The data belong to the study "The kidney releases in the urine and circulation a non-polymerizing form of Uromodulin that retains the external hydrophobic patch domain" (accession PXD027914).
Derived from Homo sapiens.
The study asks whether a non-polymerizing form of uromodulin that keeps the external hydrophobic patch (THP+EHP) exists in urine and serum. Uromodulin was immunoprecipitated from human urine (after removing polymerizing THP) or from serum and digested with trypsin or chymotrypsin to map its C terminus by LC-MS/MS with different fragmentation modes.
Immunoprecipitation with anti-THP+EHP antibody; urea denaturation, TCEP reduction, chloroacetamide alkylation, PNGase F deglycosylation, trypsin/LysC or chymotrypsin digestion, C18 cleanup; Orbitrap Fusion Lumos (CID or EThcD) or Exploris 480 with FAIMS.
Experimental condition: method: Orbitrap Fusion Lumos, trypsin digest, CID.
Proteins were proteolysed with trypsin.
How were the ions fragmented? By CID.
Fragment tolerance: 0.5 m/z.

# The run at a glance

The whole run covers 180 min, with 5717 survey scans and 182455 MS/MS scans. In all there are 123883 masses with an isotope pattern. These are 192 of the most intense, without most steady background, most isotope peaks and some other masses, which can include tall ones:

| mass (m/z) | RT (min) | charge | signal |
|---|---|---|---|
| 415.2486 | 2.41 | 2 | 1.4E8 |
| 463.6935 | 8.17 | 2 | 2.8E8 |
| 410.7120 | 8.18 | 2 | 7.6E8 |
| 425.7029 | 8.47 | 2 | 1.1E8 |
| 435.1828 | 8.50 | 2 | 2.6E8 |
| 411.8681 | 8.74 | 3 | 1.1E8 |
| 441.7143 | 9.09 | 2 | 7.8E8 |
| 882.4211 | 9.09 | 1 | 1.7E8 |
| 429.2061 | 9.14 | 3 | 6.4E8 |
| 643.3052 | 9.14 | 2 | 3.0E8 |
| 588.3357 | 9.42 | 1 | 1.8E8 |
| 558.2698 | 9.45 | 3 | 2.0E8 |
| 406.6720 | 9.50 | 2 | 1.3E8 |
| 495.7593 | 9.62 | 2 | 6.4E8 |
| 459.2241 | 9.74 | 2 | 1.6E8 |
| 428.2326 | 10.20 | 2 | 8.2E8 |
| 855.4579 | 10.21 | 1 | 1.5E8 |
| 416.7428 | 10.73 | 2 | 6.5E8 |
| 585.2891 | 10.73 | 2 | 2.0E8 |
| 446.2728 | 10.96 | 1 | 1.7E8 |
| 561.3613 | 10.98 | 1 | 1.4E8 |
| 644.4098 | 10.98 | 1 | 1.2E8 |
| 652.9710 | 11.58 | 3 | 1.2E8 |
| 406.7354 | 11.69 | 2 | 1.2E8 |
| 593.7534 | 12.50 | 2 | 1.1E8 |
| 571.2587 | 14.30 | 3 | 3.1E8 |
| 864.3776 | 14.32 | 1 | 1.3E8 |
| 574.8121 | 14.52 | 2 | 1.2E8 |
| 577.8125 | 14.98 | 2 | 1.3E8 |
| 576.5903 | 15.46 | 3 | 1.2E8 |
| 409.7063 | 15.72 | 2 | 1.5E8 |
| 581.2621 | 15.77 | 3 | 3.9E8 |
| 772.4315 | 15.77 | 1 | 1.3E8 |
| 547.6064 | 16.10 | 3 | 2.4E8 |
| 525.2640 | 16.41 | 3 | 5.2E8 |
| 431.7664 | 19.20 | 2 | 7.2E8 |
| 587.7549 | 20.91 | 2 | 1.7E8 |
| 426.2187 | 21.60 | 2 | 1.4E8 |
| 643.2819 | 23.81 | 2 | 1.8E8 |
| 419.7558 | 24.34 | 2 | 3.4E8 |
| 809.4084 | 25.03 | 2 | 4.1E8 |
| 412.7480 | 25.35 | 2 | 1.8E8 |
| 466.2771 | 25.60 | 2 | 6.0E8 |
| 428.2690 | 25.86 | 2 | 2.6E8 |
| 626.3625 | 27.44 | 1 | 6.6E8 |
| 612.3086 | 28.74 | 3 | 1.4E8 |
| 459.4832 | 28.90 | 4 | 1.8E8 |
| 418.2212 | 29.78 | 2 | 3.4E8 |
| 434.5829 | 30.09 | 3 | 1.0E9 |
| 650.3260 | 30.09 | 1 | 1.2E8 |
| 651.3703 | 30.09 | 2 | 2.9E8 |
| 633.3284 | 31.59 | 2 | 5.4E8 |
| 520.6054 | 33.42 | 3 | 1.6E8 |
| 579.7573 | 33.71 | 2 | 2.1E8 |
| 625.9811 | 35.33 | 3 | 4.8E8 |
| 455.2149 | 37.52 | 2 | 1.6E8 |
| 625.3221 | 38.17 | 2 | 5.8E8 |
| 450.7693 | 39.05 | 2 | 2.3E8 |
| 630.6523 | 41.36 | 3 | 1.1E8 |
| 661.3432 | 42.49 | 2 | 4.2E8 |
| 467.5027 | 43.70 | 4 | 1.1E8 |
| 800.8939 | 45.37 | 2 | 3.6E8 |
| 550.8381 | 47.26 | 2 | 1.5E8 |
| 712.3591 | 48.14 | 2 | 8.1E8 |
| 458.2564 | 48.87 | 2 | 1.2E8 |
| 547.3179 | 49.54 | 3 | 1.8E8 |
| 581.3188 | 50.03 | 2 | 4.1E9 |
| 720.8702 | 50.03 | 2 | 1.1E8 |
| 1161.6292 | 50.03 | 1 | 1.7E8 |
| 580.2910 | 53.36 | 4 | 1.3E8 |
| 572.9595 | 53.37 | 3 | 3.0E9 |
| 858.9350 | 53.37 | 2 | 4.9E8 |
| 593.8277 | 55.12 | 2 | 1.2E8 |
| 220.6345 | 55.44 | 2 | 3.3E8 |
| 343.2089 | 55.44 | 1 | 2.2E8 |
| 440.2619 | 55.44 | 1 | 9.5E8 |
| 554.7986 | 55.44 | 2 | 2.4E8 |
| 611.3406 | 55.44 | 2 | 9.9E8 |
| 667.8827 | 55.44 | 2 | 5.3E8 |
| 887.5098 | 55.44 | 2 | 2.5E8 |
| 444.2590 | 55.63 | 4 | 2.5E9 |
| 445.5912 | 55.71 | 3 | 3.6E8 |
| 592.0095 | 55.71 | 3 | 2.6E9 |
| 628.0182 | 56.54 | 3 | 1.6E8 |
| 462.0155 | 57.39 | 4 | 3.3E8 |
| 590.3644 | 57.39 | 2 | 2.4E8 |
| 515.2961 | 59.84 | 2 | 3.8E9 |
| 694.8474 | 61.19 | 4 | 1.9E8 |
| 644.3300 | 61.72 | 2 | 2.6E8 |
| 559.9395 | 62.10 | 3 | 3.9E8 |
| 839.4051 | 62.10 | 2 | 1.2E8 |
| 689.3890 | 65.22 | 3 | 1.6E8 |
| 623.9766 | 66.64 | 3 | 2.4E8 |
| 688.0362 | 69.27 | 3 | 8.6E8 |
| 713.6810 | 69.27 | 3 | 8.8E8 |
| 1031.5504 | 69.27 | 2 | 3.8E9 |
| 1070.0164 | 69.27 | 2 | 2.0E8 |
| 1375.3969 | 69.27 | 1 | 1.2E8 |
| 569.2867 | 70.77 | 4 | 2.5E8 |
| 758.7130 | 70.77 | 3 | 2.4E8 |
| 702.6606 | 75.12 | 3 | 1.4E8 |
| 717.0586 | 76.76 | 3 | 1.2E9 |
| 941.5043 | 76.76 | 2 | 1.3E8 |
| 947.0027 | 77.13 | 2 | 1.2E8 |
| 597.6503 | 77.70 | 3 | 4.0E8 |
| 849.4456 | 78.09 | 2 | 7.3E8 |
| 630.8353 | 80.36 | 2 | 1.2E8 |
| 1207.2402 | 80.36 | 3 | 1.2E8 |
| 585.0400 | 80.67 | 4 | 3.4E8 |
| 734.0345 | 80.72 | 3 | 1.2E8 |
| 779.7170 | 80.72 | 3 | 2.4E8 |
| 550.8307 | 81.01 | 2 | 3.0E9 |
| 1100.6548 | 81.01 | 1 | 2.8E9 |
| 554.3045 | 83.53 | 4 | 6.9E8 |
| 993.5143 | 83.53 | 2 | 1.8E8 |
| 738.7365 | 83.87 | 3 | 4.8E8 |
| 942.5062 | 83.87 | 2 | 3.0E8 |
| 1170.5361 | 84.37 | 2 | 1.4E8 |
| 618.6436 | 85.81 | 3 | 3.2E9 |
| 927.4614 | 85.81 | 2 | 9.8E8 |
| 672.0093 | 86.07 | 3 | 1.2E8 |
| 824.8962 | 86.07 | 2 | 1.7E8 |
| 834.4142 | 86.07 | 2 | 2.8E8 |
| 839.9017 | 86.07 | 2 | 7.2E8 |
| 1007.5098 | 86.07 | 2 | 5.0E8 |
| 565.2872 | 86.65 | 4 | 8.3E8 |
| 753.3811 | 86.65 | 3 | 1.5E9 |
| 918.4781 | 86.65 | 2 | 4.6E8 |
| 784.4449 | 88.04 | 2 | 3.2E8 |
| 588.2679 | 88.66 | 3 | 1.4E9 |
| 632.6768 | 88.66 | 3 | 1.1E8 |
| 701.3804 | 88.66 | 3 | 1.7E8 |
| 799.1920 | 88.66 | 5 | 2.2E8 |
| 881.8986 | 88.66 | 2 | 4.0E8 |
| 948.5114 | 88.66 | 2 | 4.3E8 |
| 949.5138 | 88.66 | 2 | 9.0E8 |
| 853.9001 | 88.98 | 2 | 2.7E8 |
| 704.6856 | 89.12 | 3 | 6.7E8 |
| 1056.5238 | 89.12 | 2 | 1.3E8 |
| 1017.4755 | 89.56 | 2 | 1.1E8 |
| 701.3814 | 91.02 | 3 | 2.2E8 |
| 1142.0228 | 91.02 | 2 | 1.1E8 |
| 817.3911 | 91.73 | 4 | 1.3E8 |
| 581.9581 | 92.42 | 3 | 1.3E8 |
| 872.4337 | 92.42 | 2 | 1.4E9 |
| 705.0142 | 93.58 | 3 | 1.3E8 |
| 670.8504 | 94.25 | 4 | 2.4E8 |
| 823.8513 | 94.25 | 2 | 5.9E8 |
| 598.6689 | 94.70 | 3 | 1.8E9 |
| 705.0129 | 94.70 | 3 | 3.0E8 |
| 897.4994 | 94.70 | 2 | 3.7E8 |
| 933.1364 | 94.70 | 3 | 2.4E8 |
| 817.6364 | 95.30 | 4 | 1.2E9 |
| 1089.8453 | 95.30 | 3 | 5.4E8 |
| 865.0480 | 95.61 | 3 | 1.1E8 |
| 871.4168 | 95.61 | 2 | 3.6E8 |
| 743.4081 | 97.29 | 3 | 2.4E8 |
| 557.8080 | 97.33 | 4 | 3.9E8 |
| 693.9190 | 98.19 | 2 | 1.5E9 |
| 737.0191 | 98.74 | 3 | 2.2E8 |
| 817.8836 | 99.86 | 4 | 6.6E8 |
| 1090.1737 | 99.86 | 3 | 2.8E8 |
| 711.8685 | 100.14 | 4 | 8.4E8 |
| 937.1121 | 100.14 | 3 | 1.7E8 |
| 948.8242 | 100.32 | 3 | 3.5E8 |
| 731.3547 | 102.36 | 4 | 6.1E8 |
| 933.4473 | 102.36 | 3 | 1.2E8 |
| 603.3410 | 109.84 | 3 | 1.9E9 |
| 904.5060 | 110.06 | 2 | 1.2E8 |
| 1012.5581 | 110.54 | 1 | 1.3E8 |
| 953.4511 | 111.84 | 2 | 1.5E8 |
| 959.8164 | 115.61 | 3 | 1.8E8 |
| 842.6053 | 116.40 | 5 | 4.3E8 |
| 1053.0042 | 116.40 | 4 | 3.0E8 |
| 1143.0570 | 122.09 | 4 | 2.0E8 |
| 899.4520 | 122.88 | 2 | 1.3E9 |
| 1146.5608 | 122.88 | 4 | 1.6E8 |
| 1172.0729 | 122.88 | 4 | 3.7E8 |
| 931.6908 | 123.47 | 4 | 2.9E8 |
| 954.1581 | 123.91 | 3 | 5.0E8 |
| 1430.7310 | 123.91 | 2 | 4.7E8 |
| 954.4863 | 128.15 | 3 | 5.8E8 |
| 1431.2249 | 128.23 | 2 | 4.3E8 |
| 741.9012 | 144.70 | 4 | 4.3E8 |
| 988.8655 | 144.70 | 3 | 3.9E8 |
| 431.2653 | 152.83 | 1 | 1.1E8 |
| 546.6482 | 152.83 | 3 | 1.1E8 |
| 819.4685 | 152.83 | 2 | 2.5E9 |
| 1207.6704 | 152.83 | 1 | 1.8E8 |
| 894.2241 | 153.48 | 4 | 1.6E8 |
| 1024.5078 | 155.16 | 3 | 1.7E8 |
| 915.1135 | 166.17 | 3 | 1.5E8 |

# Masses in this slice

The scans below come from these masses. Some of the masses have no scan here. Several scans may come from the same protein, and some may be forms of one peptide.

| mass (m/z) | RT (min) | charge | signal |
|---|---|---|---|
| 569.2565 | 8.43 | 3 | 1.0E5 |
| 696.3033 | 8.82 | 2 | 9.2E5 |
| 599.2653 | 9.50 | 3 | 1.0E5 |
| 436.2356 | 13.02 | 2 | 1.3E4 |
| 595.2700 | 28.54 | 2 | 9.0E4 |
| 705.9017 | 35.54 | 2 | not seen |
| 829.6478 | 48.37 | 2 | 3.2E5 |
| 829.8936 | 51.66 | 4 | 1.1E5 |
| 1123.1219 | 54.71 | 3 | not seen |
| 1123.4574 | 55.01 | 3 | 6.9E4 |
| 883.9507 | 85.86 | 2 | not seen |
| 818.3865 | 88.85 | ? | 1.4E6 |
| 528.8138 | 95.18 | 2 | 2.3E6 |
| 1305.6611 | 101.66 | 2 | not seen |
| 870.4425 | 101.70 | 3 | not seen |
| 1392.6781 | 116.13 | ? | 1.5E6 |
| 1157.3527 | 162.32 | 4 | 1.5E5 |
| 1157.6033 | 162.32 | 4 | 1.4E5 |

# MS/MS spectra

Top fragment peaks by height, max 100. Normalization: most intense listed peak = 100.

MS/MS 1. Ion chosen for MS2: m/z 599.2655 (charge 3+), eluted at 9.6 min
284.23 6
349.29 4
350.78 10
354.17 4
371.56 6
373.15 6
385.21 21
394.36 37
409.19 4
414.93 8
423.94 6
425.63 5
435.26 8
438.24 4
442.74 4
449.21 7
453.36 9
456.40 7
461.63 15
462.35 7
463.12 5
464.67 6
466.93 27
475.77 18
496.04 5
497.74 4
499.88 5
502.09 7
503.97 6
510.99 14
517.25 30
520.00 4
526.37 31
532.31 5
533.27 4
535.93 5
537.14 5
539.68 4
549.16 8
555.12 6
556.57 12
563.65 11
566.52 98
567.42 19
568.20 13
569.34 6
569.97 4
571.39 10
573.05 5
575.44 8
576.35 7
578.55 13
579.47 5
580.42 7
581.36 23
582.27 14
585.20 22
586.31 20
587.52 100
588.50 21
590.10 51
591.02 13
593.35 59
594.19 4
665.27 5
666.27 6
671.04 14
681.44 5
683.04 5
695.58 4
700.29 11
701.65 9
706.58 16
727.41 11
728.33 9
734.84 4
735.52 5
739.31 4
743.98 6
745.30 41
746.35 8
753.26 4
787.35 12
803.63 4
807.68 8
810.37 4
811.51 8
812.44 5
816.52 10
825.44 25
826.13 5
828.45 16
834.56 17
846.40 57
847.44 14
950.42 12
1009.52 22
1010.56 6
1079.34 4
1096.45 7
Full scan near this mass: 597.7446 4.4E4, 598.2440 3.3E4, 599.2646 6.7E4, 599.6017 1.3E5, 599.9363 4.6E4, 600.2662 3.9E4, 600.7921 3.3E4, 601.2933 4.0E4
Top candidate: YERHNSYTC[Carbamidomethyl]EATHK, confident
Matched peaks: 593.35 -> parent-H2O^3; 846.40 -> y7; 745.30 -> y6; 394.36 -> b6^2; 526.37 -> b8^2; 517.25 -> b8-H2O^2; 466.93 -> b7-H2O^2; 825.44 -> b13^2; 1009.52 -> y8; 585.20 -> y5; 385.21 -> y3; 475.77 -> b7^2; 706.58 -> b11^2; 847.44 -> y7 13C; 671.04 -> b10^2; 787.35 -> b6; 950.42 -> b7; 700.29 -> b5; 350.78 -> b5^2; 746.35 -> y6 13C; 449.21 -> b3; 1096.45 -> y9; 1010.56 -> y8 13C; 284.23 -> y2; 438.24 -> y4-H2O

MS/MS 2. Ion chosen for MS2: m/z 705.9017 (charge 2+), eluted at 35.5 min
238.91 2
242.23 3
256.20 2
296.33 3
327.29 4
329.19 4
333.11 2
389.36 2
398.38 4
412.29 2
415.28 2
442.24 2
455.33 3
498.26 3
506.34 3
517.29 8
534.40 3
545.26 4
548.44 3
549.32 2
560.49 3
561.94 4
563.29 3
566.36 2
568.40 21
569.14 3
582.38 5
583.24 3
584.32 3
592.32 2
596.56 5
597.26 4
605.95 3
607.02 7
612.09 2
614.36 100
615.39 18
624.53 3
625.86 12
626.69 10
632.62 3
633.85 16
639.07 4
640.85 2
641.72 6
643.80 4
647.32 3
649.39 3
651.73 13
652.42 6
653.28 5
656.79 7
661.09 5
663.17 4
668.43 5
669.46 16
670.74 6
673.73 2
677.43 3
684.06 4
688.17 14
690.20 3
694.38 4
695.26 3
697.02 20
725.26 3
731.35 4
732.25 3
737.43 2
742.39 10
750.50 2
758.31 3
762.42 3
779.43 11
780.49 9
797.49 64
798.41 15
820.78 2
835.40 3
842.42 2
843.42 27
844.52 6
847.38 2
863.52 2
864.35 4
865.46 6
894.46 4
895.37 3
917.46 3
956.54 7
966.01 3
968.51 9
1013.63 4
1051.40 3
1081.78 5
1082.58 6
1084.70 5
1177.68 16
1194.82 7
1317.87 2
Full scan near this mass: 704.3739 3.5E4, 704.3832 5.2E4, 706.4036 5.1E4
Top candidate: VVQAGLTQPPSVSK, confident
Source protein: Immunoglobulin lambda variable 10-54 (IGLV10-54, A0A075B6I4)
Matched peaks: 614.36 -> y6; 797.49 -> b8; 843.42 -> y8; 568.40 -> b6; 697.02 -> parent-H2O^2; 615.39 -> y6 13C; 1177.68 -> b12; 669.46 -> b7; 798.41 -> b8 13C; 779.43 -> b8-H2O; 742.39 -> y7; 517.29 -> y5; 956.54 -> y9; 652.42 -> b7-NH3; 844.52 -> y8 13C; 398.38 -> b4; 894.46 -> b9; 1013.63 -> y10; 327.29 -> b3; 455.33 -> b5

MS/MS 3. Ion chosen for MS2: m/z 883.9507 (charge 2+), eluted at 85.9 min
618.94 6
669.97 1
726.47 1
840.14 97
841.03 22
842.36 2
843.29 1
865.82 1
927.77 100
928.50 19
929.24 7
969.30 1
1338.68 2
Top candidate: VSELPIMHQDWLNGK, tentative
Matched peaks: -

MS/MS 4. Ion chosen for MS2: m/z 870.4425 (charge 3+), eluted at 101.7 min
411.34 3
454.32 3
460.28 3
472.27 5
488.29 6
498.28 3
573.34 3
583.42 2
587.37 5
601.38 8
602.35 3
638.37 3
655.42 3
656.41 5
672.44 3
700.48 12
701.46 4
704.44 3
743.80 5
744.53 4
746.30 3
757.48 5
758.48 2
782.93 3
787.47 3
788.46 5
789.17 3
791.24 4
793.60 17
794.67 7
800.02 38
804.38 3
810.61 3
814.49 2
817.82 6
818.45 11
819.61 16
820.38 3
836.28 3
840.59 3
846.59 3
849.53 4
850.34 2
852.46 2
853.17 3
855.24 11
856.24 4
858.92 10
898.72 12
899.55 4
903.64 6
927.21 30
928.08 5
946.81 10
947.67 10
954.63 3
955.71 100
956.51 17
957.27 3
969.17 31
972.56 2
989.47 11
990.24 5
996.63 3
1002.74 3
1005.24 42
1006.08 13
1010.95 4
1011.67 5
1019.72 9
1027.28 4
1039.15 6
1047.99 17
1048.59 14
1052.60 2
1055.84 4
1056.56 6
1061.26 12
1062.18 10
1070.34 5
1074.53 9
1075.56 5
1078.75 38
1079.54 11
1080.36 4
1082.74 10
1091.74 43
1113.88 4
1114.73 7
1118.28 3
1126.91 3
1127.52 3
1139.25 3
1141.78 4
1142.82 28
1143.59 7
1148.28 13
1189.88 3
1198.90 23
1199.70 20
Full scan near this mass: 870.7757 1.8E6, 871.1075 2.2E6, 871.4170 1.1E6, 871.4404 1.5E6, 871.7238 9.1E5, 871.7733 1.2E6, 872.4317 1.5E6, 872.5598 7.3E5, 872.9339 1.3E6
Top candidate: LVLGAFVGGSAGNSLTGHNNNFFSTK, confident
Source protein: Ficolin-1 (FCN1, O00602)
Matched peaks: 955.71 -> y19^2; 1005.24 -> y20^2; 800.02 -> y24^3; 1078.75 -> y21^2; 927.21 -> y18^2; 1142.82 -> y23^2; 1198.90 -> y24^2; 819.61 -> y15^2; 700.48 -> b7; 898.72 -> y17^2; 855.24 -> y16^2; 601.38 -> b6; 757.48 -> b8; 701.46 -> b7 13C; 602.35 -> b6 13C; 454.32 -> b5; 758.48 -> b8 13C; 972.56 -> b11; 814.49 -> b9

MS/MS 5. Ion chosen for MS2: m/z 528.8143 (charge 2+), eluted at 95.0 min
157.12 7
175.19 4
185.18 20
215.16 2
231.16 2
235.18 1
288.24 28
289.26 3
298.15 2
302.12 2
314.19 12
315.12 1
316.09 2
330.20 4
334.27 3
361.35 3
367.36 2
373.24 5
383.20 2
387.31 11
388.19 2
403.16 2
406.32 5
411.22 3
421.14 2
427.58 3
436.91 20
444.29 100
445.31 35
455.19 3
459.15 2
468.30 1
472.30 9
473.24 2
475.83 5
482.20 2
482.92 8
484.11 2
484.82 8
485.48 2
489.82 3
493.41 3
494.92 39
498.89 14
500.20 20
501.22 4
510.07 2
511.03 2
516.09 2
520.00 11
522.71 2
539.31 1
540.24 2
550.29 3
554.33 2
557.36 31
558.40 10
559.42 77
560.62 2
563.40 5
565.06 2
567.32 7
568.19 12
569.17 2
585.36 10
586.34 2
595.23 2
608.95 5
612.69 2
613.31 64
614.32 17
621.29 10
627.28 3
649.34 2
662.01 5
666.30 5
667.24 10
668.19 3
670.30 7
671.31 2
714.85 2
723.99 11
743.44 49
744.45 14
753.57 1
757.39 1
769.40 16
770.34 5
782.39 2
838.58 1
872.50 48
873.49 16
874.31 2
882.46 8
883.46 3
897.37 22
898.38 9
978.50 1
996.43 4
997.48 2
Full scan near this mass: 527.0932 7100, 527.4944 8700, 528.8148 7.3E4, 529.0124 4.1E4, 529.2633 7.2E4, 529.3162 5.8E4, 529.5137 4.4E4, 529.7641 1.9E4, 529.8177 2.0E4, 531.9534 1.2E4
Top candidate: ALLNSGGGVIR, confident
Source protein: Schlafen family member 11 (SLFN11, Q7Z7L1)
Matched peaks: 444.29 -> y4; 613.31 -> b7; 872.50 -> y9; 445.31 -> y4 13C; 288.24 -> y2; 436.91 -> y9^2; 185.18 -> b2; 614.32 -> b7 13C; 769.40 -> b9; 873.49 -> y9 13C; 314.19 -> y7-H2O^2; 520.00 -> parent-H2O^2; 387.31 -> y3; 585.36 -> a7; 882.46 -> b10; 670.30 -> b8; 770.34 -> b9 13C; 175.19 -> y1; 627.28 -> y7-H2O; 883.46 -> b10 13C; 595.23 -> b7-H2O; 671.31 -> b8 13C; 482.20 -> b5-NH3; 388.19 -> y3 13C

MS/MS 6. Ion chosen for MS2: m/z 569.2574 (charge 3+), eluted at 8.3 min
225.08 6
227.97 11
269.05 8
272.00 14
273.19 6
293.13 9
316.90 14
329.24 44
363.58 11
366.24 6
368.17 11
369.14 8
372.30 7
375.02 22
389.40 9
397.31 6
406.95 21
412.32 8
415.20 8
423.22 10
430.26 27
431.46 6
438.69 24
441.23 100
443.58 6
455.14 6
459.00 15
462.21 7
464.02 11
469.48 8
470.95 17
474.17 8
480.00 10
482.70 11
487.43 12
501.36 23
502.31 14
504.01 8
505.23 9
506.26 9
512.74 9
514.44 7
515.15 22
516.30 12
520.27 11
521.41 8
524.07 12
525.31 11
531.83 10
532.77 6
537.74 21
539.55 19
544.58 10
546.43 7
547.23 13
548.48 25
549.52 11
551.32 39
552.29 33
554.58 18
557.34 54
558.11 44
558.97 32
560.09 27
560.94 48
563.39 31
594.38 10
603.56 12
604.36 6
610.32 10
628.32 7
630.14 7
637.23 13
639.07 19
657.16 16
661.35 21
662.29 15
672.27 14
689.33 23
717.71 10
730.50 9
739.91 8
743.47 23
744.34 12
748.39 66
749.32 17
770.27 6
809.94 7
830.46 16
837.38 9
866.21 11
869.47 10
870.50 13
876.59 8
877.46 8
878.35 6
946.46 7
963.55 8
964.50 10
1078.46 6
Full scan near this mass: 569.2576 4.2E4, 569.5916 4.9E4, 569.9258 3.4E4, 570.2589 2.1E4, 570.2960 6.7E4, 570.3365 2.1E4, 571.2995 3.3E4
Top candidate: GEKGDAGQSQSC[Carbamidomethyl]ATGPR, confident
Source protein: Ficolin-1 (FCN1, O00602)
Matched peaks: 748.39 -> y7; 329.24 -> y3; 563.39 -> parent-H2O^3; 430.26 -> y4; 438.69 -> y8^2; 743.47 -> b8; 501.36 -> y5; 689.33 -> b14^2; 661.35 -> y6; 639.07 -> b13^2; 749.32 -> y7 13C; 830.46 -> b9; 603.56 -> b12^2; 744.34 -> b8 13C; 610.32 -> y12^2; 480.00 -> b10^2; 412.32 -> y4-H2O; 963.55 -> y9; 946.46 -> y9-NH3; 514.44 -> b11-H2O^2; 546.43 -> y10^2

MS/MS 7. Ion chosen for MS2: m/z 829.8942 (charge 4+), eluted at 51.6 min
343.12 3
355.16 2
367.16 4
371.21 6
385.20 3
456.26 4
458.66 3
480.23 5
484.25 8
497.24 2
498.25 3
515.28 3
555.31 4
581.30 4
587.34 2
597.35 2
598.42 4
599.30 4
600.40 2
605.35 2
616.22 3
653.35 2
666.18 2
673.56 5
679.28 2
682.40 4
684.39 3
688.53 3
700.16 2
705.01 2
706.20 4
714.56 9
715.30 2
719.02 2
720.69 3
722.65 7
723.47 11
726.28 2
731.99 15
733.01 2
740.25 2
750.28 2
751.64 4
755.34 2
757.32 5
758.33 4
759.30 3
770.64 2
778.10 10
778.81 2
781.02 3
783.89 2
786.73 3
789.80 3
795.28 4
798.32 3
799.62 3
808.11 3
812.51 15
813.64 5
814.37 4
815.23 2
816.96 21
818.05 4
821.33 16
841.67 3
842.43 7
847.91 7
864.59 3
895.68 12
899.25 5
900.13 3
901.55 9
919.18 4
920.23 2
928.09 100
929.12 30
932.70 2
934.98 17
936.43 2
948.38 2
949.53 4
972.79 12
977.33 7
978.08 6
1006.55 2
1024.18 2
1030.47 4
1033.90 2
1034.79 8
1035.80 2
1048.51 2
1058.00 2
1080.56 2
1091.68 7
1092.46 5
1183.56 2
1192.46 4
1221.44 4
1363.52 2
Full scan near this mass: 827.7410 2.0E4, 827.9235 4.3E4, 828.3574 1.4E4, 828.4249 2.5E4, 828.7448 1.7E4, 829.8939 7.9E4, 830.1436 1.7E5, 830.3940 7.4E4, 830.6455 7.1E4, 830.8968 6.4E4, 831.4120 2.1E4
Top candidate: QTATLTC[Carbamidomethyl]TGNSN[Deamidated]IVGNQGAAWLQQ[Deamidated]HQGHPPK, tentative; QTATLTC[Carbamidomethyl]TGNSN[Deamidated]IVGNQGAAWLQQHQ[Deamidated]GHPPK, tentative
The doubt is over which residue is modified.
Source protein: Immunoglobulin lambda variable 10-54 (IGLV10-54, A0A075B6I4)
Matched peaks (top candidate): 928.09 -> y17^2; 934.98 -> y26^3; 731.99 -> b14^2; 972.79 -> y27^3; 714.56 -> y12^2; 1091.68 -> y20^2; 616.22 -> b6; 515.28 -> b5; 1048.51 -> b10; 497.24 -> b5-H2O

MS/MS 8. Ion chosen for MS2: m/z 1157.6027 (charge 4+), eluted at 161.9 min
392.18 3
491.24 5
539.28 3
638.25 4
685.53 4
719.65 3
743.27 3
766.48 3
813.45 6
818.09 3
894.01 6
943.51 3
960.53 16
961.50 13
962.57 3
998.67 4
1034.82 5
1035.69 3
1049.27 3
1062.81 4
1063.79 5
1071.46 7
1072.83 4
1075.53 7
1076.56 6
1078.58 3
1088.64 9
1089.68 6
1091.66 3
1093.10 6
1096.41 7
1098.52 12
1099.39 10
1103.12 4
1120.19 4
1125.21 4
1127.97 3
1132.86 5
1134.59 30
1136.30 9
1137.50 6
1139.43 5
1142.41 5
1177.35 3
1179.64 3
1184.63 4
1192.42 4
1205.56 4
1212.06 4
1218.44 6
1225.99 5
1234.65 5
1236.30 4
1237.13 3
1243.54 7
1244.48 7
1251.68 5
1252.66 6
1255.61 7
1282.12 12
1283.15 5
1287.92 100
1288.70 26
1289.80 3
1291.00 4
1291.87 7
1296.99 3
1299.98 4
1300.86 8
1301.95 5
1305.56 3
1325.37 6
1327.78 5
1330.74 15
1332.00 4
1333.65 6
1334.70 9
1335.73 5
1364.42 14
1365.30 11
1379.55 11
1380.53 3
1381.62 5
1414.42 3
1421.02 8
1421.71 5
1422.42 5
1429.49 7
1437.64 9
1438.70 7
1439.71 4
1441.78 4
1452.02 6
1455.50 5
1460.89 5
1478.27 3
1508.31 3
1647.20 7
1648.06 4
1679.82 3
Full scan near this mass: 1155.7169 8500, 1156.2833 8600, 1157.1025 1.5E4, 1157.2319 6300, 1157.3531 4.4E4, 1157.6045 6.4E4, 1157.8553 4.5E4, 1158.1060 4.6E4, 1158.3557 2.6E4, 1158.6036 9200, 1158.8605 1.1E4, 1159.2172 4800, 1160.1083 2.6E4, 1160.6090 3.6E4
Top candidate: VFDEFKPLVEEPQ[Deamidated]NLIKQNC[Carbamidomethyl]ELFEQLGEYKFQNALLVR as its M+1 isotope, tentative; VFDEFKPLVEEPQNLIKQNC[Carbamidomethyl]ELFEQ[Deamidated]LGEYKFQNALLVR as its M+1 isotope, doubtful
Source protein: Albumin (ALB, P02768), if the peptide is right
Matched peaks (top candidate): 1287.92 -> y32^3; 960.53 -> y8; 1330.74 -> y33^3; 1364.42 -> y22^2; 1282.12 -> y32-NH3^3 or y32-H2O^3; 1098.52 -> y27^3; 1379.55 -> y34^3; 1437.64 -> y12; 1088.64 -> y9; 1438.70 -> y12 13C; 1075.53 -> b9; 813.45 -> y7; 1089.68 -> y9 13C; 1076.56 -> b9 13C; 1333.65 -> b11; 1251.68 -> y10; 491.24 -> b4; 1236.30 -> y20^2; 685.53 -> y6; 638.25 -> b5; 766.48 -> b6

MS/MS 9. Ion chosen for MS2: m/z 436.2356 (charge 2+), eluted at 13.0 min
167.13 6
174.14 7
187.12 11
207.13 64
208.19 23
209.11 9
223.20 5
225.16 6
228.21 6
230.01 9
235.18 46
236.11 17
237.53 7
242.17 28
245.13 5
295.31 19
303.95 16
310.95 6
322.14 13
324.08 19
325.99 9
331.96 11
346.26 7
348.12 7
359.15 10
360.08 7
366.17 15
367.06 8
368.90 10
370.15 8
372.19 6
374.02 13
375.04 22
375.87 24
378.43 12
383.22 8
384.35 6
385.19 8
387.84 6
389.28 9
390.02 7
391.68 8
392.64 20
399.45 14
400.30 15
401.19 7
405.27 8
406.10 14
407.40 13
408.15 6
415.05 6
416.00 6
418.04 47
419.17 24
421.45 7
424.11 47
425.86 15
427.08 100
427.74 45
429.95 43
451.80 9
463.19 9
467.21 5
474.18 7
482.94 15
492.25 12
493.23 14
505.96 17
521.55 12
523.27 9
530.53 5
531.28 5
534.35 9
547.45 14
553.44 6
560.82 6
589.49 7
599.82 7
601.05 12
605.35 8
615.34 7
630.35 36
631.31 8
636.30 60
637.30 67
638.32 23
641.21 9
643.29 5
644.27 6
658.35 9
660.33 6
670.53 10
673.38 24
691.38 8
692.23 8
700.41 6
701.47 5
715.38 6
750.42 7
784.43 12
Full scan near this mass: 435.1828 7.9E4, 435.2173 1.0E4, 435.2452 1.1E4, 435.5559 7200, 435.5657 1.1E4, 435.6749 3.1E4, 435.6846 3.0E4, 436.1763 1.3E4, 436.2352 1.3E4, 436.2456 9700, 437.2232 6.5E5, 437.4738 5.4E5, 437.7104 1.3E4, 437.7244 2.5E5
Top candidate: unidentified

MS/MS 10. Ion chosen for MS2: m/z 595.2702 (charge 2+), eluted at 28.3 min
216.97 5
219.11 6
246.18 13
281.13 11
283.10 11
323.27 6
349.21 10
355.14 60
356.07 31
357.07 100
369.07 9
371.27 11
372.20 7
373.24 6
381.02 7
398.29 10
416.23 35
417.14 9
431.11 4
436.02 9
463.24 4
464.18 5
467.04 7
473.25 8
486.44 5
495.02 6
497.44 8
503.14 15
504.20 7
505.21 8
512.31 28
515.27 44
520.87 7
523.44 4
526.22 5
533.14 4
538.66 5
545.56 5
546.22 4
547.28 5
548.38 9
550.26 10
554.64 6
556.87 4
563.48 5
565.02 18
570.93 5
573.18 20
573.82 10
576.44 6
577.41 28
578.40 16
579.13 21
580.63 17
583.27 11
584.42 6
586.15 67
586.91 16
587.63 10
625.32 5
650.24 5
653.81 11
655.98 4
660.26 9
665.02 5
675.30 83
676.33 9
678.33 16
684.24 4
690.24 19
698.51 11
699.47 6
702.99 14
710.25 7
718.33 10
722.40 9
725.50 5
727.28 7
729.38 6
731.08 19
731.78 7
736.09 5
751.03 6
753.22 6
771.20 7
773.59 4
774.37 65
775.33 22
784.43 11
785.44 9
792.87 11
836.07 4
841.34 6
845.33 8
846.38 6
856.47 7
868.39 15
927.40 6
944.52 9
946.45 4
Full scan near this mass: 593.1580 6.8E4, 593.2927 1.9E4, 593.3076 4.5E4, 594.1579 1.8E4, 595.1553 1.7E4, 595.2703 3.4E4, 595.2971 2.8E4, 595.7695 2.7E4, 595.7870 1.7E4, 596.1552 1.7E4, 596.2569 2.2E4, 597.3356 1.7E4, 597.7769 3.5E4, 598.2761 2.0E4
Top candidate: AGDTAVYYCAR, confident
Source protein: Immunoglobulin heavy variable 3-13 (IGHV3-13, P01766)
Matched peaks: 675.30 -> y5; 586.15 -> parent-H2O^2; 774.37 -> y6; 515.27 -> b6; 416.23 -> b5; 512.31 -> y4; 775.33 -> y6 13C; 678.33 -> b7; 246.18 -> y2; 398.29 -> b5-H2O; 349.21 -> y3; 417.14 -> b5 13C; 944.52 -> b9; 660.26 -> b7-H2O; 676.33 -> y5 13C; 845.33 -> y7; 841.34 -> b8; 846.38 -> y7 13C; 946.45 -> y8

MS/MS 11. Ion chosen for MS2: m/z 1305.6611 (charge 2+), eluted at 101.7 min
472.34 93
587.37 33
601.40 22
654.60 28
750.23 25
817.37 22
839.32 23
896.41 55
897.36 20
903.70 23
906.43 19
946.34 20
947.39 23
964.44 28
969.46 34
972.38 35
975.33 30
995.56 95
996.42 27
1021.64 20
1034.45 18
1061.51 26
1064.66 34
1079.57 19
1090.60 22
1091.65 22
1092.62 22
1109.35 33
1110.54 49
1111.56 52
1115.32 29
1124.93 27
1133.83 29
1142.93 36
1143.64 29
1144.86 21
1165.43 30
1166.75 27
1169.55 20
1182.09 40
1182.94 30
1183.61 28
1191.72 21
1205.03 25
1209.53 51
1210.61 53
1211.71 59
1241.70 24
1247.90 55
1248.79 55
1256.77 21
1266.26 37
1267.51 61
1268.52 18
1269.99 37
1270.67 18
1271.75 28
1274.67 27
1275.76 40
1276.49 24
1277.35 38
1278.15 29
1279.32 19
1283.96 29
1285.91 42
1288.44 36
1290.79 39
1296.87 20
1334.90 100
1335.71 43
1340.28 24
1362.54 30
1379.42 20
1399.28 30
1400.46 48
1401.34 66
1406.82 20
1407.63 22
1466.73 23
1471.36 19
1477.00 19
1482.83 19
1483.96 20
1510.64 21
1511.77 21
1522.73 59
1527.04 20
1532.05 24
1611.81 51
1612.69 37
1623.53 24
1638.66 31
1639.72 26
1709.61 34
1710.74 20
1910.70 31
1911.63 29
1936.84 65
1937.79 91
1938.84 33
Top candidate: LVLGAFVGGSAGN[Deamidated]SLTGHNNNFFSTK, tentative; LVLGAFVGGSAGNSLTGHNNNFFSTK as its M+1 isotope, doubtful; LVLGAFVGGSAGNSLTGHNNN[Deamidated]FFSTK, doubtful; LVLGAFVGGSAGNSLTGHN[Deamidated]NNFFSTK, doubtful
Source protein: Ficolin-1 (FCN1, O00602)
Matched peaks (top candidate): 1182.09 -> b24^2; 1142.93 -> y23^2; 972.38 -> b11; 1709.61 -> y16; 1910.70 -> y19; 1638.66 -> y15; 1165.43 -> y10; 1911.63 -> y19 13C; 1466.73 -> y13; 839.32 -> y7-H2O; 1090.60 -> y9-H2O; 601.40 -> b6; 1710.74 -> y16 13C; 1296.87 -> parent-H2O^2

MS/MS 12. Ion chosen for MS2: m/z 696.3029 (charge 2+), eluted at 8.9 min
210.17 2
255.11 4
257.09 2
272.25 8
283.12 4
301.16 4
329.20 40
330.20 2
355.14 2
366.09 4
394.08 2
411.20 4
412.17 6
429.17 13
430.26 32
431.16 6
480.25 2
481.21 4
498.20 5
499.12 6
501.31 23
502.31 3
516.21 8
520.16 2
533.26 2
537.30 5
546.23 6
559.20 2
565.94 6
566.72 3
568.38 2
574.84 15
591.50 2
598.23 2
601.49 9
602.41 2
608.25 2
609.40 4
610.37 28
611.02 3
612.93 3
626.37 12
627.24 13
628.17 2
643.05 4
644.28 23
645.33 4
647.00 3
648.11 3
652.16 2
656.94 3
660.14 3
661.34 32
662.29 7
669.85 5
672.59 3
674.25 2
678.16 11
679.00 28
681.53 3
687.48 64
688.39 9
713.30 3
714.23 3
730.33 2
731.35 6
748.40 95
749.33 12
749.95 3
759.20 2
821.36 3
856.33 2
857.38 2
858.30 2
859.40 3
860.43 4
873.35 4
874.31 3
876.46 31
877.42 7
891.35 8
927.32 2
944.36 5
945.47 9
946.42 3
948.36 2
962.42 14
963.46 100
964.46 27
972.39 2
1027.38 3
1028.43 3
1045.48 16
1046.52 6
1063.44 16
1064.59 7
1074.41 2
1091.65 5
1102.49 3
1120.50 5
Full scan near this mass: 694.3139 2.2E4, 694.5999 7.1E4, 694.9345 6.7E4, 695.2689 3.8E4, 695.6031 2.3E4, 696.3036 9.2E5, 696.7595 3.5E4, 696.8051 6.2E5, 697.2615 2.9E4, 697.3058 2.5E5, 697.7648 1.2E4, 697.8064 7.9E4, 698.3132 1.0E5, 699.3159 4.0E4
Compared with scan 6, the neutral mass is about 314.16 Da lighter. Shared peaks include that scan's y3, y4, y5, y6, y7, y9 and y12^2. Moved by the same mass: scan 6's b8 to 429.17 (b5 here), b9 to 516.21 (b6 here).
Top candidate: GDAGQSQSC[Carbamidomethyl]ATGPR, confident
Source protein: Ficolin-1 (FCN1, O00602)
Matched peaks: 963.46 -> y9; 748.40 -> y7; 687.48 -> parent-H2O^2; 329.20 -> y3; 430.26 -> y4; 661.34 -> y6; 876.46 -> y8; 610.37 -> y12^2; 964.46 -> y9 13C; 501.31 -> y5; 644.28 -> b7; 1045.48 -> b11-H2O; 1063.44 -> b11; 574.84 -> y11^2; 962.42 -> b10; 627.24 -> b7-NH3; 429.17 -> b5; 626.37 -> b7-H2O; 749.33 -> y7 13C; 601.49 -> y12-H2O^2; 945.47 -> y9-H2O; 891.35 -> b9; 516.21 -> b6; 272.25 -> y2; 1064.59 -> b11 13C; 877.42 -> y8 13C; 662.29 -> y6 13C; 431.16 -> y4 13C; 499.12 -> b6-NH3; 944.36 -> b10-H2O; 498.20 -> b6-H2O; 1120.50 -> b12; 873.35 -> b9-H2O; 283.12 -> b4-H2O; 411.20 -> b5-H2O; 301.16 -> b4; 645.33 -> b7 13C; 502.31 -> y5 13C; 1102.49 -> b12-H2O; 713.30 -> b8-H2O; 859.40 -> y8-NH3; 730.33 -> y7-H2O; 628.17 -> b7-NH3 13C

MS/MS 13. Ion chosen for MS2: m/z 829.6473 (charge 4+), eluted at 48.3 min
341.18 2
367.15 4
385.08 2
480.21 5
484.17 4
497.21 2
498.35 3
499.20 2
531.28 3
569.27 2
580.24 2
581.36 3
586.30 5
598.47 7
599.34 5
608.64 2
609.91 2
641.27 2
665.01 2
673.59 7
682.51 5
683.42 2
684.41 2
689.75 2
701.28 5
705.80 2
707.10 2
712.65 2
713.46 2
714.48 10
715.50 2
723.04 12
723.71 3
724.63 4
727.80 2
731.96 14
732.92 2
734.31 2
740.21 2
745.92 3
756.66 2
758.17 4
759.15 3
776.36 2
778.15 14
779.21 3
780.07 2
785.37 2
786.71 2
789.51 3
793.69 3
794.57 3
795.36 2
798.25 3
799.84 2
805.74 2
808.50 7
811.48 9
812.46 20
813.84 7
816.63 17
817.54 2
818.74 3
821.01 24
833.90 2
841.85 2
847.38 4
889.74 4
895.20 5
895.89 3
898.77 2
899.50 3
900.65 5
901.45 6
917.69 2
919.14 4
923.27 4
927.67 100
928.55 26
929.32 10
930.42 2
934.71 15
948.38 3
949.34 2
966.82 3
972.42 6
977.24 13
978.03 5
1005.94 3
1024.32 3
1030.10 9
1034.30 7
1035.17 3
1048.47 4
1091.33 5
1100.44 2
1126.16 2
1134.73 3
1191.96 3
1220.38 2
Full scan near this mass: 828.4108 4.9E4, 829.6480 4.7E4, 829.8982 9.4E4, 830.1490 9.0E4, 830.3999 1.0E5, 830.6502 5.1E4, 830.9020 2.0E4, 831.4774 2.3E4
Top candidate: QTATLTC[Carbamidomethyl]TGNSN[Deamidated]IVGNQGAAWLQQHQGHPPK, tentative; QTATLTC[Carbamidomethyl]TGNSNIVGN[Deamidated]QGAAWLQQHQGHPPK, doubtful; QTATLTC[Carbamidomethyl]TGNSNIVGNQGAAWLQQ[Deamidated]HQGHPPK, doubtful; QTATLTC[Carbamidomethyl]TGNSNIVGNQGAAWLQQHQ[Deamidated]GHPPK, doubtful
The doubt is over which residue is modified.
Source protein: Immunoglobulin lambda variable 10-54 (IGLV10-54, A0A075B6I4), if the peptide is right
Matched peaks (top candidate): 927.67 -> y17^2; 934.71 -> y26^3 or b9; 731.96 -> b14^2; 778.15 -> y14^2; 977.24 -> y18^2; 1048.47 -> b10; 776.36 -> b7; 341.18 -> y3

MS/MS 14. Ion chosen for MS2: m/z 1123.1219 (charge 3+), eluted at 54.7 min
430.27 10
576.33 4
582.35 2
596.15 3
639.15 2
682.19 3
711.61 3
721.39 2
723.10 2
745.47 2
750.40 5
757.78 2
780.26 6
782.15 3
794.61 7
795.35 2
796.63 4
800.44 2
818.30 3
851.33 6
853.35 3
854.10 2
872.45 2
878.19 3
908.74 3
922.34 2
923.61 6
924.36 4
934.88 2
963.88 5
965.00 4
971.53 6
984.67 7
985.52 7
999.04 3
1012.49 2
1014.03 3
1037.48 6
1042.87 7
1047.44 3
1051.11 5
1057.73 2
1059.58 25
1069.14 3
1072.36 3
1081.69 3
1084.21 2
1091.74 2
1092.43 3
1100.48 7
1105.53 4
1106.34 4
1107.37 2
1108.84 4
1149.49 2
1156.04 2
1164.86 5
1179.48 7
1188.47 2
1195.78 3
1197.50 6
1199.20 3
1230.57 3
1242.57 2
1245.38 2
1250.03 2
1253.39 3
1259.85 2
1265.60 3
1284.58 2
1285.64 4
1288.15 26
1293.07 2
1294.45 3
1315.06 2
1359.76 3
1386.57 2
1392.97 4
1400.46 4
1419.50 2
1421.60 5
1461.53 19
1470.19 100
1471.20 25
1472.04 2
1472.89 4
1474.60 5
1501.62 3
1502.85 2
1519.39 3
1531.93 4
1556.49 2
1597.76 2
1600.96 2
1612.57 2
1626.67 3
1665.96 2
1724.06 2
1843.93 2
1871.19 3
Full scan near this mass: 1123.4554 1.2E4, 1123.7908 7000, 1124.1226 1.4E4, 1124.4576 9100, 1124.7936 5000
Top candidate: DSQVPGPIGC[Carbamidomethyl]NC[Carbamidomethyl]DPQGSVSSQC[Carbamidomethyl]DAAGQC[Carbamidomethyl]QC[Carbamidomethyl]K, confident
Source protein: Basement membrane-specific heparan sulfate proteoglycan core protein (HSPG2, P98160)
Matched peaks: 1461.53 -> y27-NH3^2; 430.27 -> b4; 984.67 -> y18^2; 1197.50 -> y10; 1037.48 -> y9; 780.26 -> y6; 1519.39 -> y28^2; 1626.67 -> y30^2; 922.34 -> y8

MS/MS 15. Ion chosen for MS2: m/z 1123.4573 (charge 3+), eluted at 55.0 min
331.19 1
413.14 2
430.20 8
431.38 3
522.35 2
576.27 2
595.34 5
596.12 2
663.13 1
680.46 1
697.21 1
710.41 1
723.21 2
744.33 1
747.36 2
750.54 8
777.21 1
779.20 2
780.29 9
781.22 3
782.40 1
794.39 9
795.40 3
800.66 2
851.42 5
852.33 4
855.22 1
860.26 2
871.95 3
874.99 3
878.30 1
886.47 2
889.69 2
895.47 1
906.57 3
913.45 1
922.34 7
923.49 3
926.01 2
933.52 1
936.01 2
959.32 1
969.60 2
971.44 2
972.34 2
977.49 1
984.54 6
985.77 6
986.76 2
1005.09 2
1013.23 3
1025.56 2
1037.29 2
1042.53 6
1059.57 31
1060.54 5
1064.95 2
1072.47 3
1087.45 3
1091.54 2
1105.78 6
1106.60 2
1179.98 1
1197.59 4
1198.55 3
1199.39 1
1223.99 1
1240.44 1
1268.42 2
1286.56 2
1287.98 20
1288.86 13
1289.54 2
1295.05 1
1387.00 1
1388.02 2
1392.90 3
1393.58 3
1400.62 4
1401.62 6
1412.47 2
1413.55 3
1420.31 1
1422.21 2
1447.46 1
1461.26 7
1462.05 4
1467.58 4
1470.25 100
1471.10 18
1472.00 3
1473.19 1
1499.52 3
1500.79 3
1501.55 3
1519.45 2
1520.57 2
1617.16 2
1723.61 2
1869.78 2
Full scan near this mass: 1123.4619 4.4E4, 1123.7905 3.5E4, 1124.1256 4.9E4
Relative to scan 14, this peptide measures about 1.01 Da heavier. Shared peaks include that scan's b4, y6, y8, y10 and y18^2.
Top candidate: DSQVPGPIGC[Carbamidomethyl]N[Deamidated]C[Carbamidomethyl]DPQGSVSSQC[Carbamidomethyl]DAAGQC[Carbamidomethyl]QC[Carbamidomethyl]K, leaning; DSQVPGPIGC[Carbamidomethyl]NC[Carbamidomethyl]DPQ[Deamidated]GSVSSQC[Carbamidomethyl]DAAGQC[Carbamidomethyl]QC[Carbamidomethyl]K, doubtful
The doubt is over which residue is modified.
Source protein: Basement membrane-specific heparan sulfate proteoglycan core protein (HSPG2, P98160)
Matched peaks (top candidate): 1470.25 -> y27^2; 1287.98 -> y23^2; 780.29 -> y6; 794.39 -> b8; 430.20 -> b4; 750.54 -> y13^2; 922.34 -> y8; 1461.26 -> y27-H2O^2; 984.54 -> y18^2; 1401.62 -> b13; 595.34 -> y4; 1197.59 -> y10; 1467.58 -> b28^2; 1198.55 -> y10 13C; 781.22 -> y6 13C; 871.95 -> y16^2; 795.40 -> b8 13C; 1499.52 -> y13; 923.49 -> y8 13C; 431.38 -> b4 13C; 1286.56 -> b12; 1869.78 -> b18

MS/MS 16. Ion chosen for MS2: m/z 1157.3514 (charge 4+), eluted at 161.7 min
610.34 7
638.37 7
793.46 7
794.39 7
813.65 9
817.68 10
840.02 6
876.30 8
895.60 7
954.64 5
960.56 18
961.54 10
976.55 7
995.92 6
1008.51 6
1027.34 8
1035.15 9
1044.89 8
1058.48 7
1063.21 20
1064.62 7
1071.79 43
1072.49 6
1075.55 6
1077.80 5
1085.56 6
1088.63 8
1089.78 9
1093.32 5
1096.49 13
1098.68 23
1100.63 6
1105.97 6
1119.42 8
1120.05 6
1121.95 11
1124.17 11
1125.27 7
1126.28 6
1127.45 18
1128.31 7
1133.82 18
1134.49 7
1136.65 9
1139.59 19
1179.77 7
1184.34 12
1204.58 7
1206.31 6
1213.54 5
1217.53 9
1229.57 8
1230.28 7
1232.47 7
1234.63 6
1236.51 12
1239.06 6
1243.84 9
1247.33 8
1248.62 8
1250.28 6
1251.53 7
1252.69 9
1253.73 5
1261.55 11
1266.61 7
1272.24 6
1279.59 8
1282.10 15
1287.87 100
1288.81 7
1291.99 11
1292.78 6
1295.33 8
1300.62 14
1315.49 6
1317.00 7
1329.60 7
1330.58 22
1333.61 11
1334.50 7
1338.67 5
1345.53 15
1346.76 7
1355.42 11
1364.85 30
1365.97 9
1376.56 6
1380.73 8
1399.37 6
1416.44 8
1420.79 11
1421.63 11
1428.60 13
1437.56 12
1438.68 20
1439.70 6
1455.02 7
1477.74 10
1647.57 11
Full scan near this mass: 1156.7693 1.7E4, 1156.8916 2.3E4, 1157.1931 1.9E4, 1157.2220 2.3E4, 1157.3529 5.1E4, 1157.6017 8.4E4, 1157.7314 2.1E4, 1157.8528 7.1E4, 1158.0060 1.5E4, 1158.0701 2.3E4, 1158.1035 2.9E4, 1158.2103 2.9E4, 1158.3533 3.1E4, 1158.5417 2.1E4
Top candidate: VFDEFKPLVEEPQNLIKQNC[Carbamidomethyl]ELFEQ[Deamidated]LGEYKFQNALLVR, doubtful; VFDEFKPLVEEPQNLIKQNC[Carbamidomethyl]ELFEQLGEYKFQN[Deamidated]ALLVR, doubtful; VFDEFKPLVEEPQNLIKQNC[Carbamidomethyl]ELFEQLGEYKFQ[Deamidated]NALLVR, doubtful; VFDEFKPLVEEPQNLIKQN[Deamidated]C[Carbamidomethyl]ELFEQLGEYKFQNALLVR, doubtful
The doubt is over which residue is modified.
Source protein: Albumin (ALB, P02768), if the peptide is right
Matched peaks (top candidate): 1287.87 -> y32^3; 1071.79 -> y9-NH3; 1364.85 -> y22^2; 1098.68 -> y27^3; 1330.58 -> y33^3; 960.56 -> y8; 1300.62 -> y21^2; 1236.51 -> y20^2; 1437.56 -> y12; 1647.57 -> y27^2; 1420.79 -> y12-NH3; 1421.63 -> y12-NH3 13C; 1333.61 -> b11; 961.54 -> y8 13C; 1477.74 -> y24^2; 813.65 -> y7; 1035.15 -> y17^2; 1088.63 -> y9; 1279.59 -> b21^2; 1380.73 -> y11; 976.55 -> b8; 1334.50 -> b11 13C; 1179.77 -> y19^2; 638.37 -> b5; 1204.58 -> b10; 1075.55 -> b9

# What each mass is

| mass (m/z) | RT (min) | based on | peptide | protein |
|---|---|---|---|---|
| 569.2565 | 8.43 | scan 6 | GEKGDAGQSQSC[Carbamidomethyl]ATGPR | FCN1 |
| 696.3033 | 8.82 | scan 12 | GDAGQSQSC[Carbamidomethyl]ATGPR | FCN1 |
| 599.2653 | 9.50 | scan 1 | YERHNSYTC[Carbamidomethyl]EATHK | - |
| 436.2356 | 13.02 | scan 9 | unknown | - |
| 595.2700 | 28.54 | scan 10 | AGDTAVYYCAR | IGHV3-13 |
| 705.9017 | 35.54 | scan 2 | VVQAGLTQPPSVSK | IGLV10-54 |
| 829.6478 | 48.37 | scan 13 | QTATLTC[Carbamidomethyl]TGNSN[Deamidated]IVGNQGAAWLQQHQGHPPK (only a guess) | IGLV10-54, if the peptide is right |
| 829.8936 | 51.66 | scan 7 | QTATLTC[Carbamidomethyl]TGNSN[Deamidated]IVGNQGAAWLQQ[Deamidated]HQGHPPK (site uncertain) | IGLV10-54 |
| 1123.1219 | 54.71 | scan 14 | DSQVPGPIGC[Carbamidomethyl]NC[Carbamidomethyl]DPQGSVSSQC[Carbamidomethyl]DAAGQC[Carbamidomethyl]QC[Carbamidomethyl]K | HSPG2 |
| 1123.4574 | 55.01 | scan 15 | DSQVPGPIGC[Carbamidomethyl]N[Deamidated]C[Carbamidomethyl]DPQGSVSSQC[Carbamidomethyl]DAAGQC[Carbamidomethyl]QC[Carbamidomethyl]K (site uncertain) | HSPG2 |
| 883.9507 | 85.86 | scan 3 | VSELPIMHQDWLNGK (uncertain) | - |
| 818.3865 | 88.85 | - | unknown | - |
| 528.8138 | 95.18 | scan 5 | ALLNSGGGVIR | SLFN11 |
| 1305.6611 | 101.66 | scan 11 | LVLGAFVGGSAGN[Deamidated]SLTGHNNNFFSTK (modification uncertain) | FCN1 |
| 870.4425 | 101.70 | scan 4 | LVLGAFVGGSAGNSLTGHNNNFFSTK | FCN1 |
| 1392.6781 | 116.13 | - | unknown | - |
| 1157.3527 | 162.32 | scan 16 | VFDEFKPLVEEPQNLIKQNC[Carbamidomethyl]ELFEQ[Deamidated]LGEYKFQNALLVR (only a guess) | ALB, if the peptide is right |
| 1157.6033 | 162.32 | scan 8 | VFDEFKPLVEEPQ[Deamidated]NLIKQNC[Carbamidomethyl]ELFEQLGEYKFQNALLVR as its M+1 isotope (only a guess) | ALB, if the peptide is right |

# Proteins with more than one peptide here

- Scans 2 and 7: 2 peptides of Immunoglobulin lambda variable 10-54 (IGLV10-54, A0A075B6I4). These scans cover residues 18-31 and 35-65 of its 117 residues. Scan 13 may belong here too.
- Scans 4, 6, 11 and 12: 3 peptides of Ficolin-1 (FCN1, O00602). These scans cover residues 100-116 and 234-259 of its 326 residues.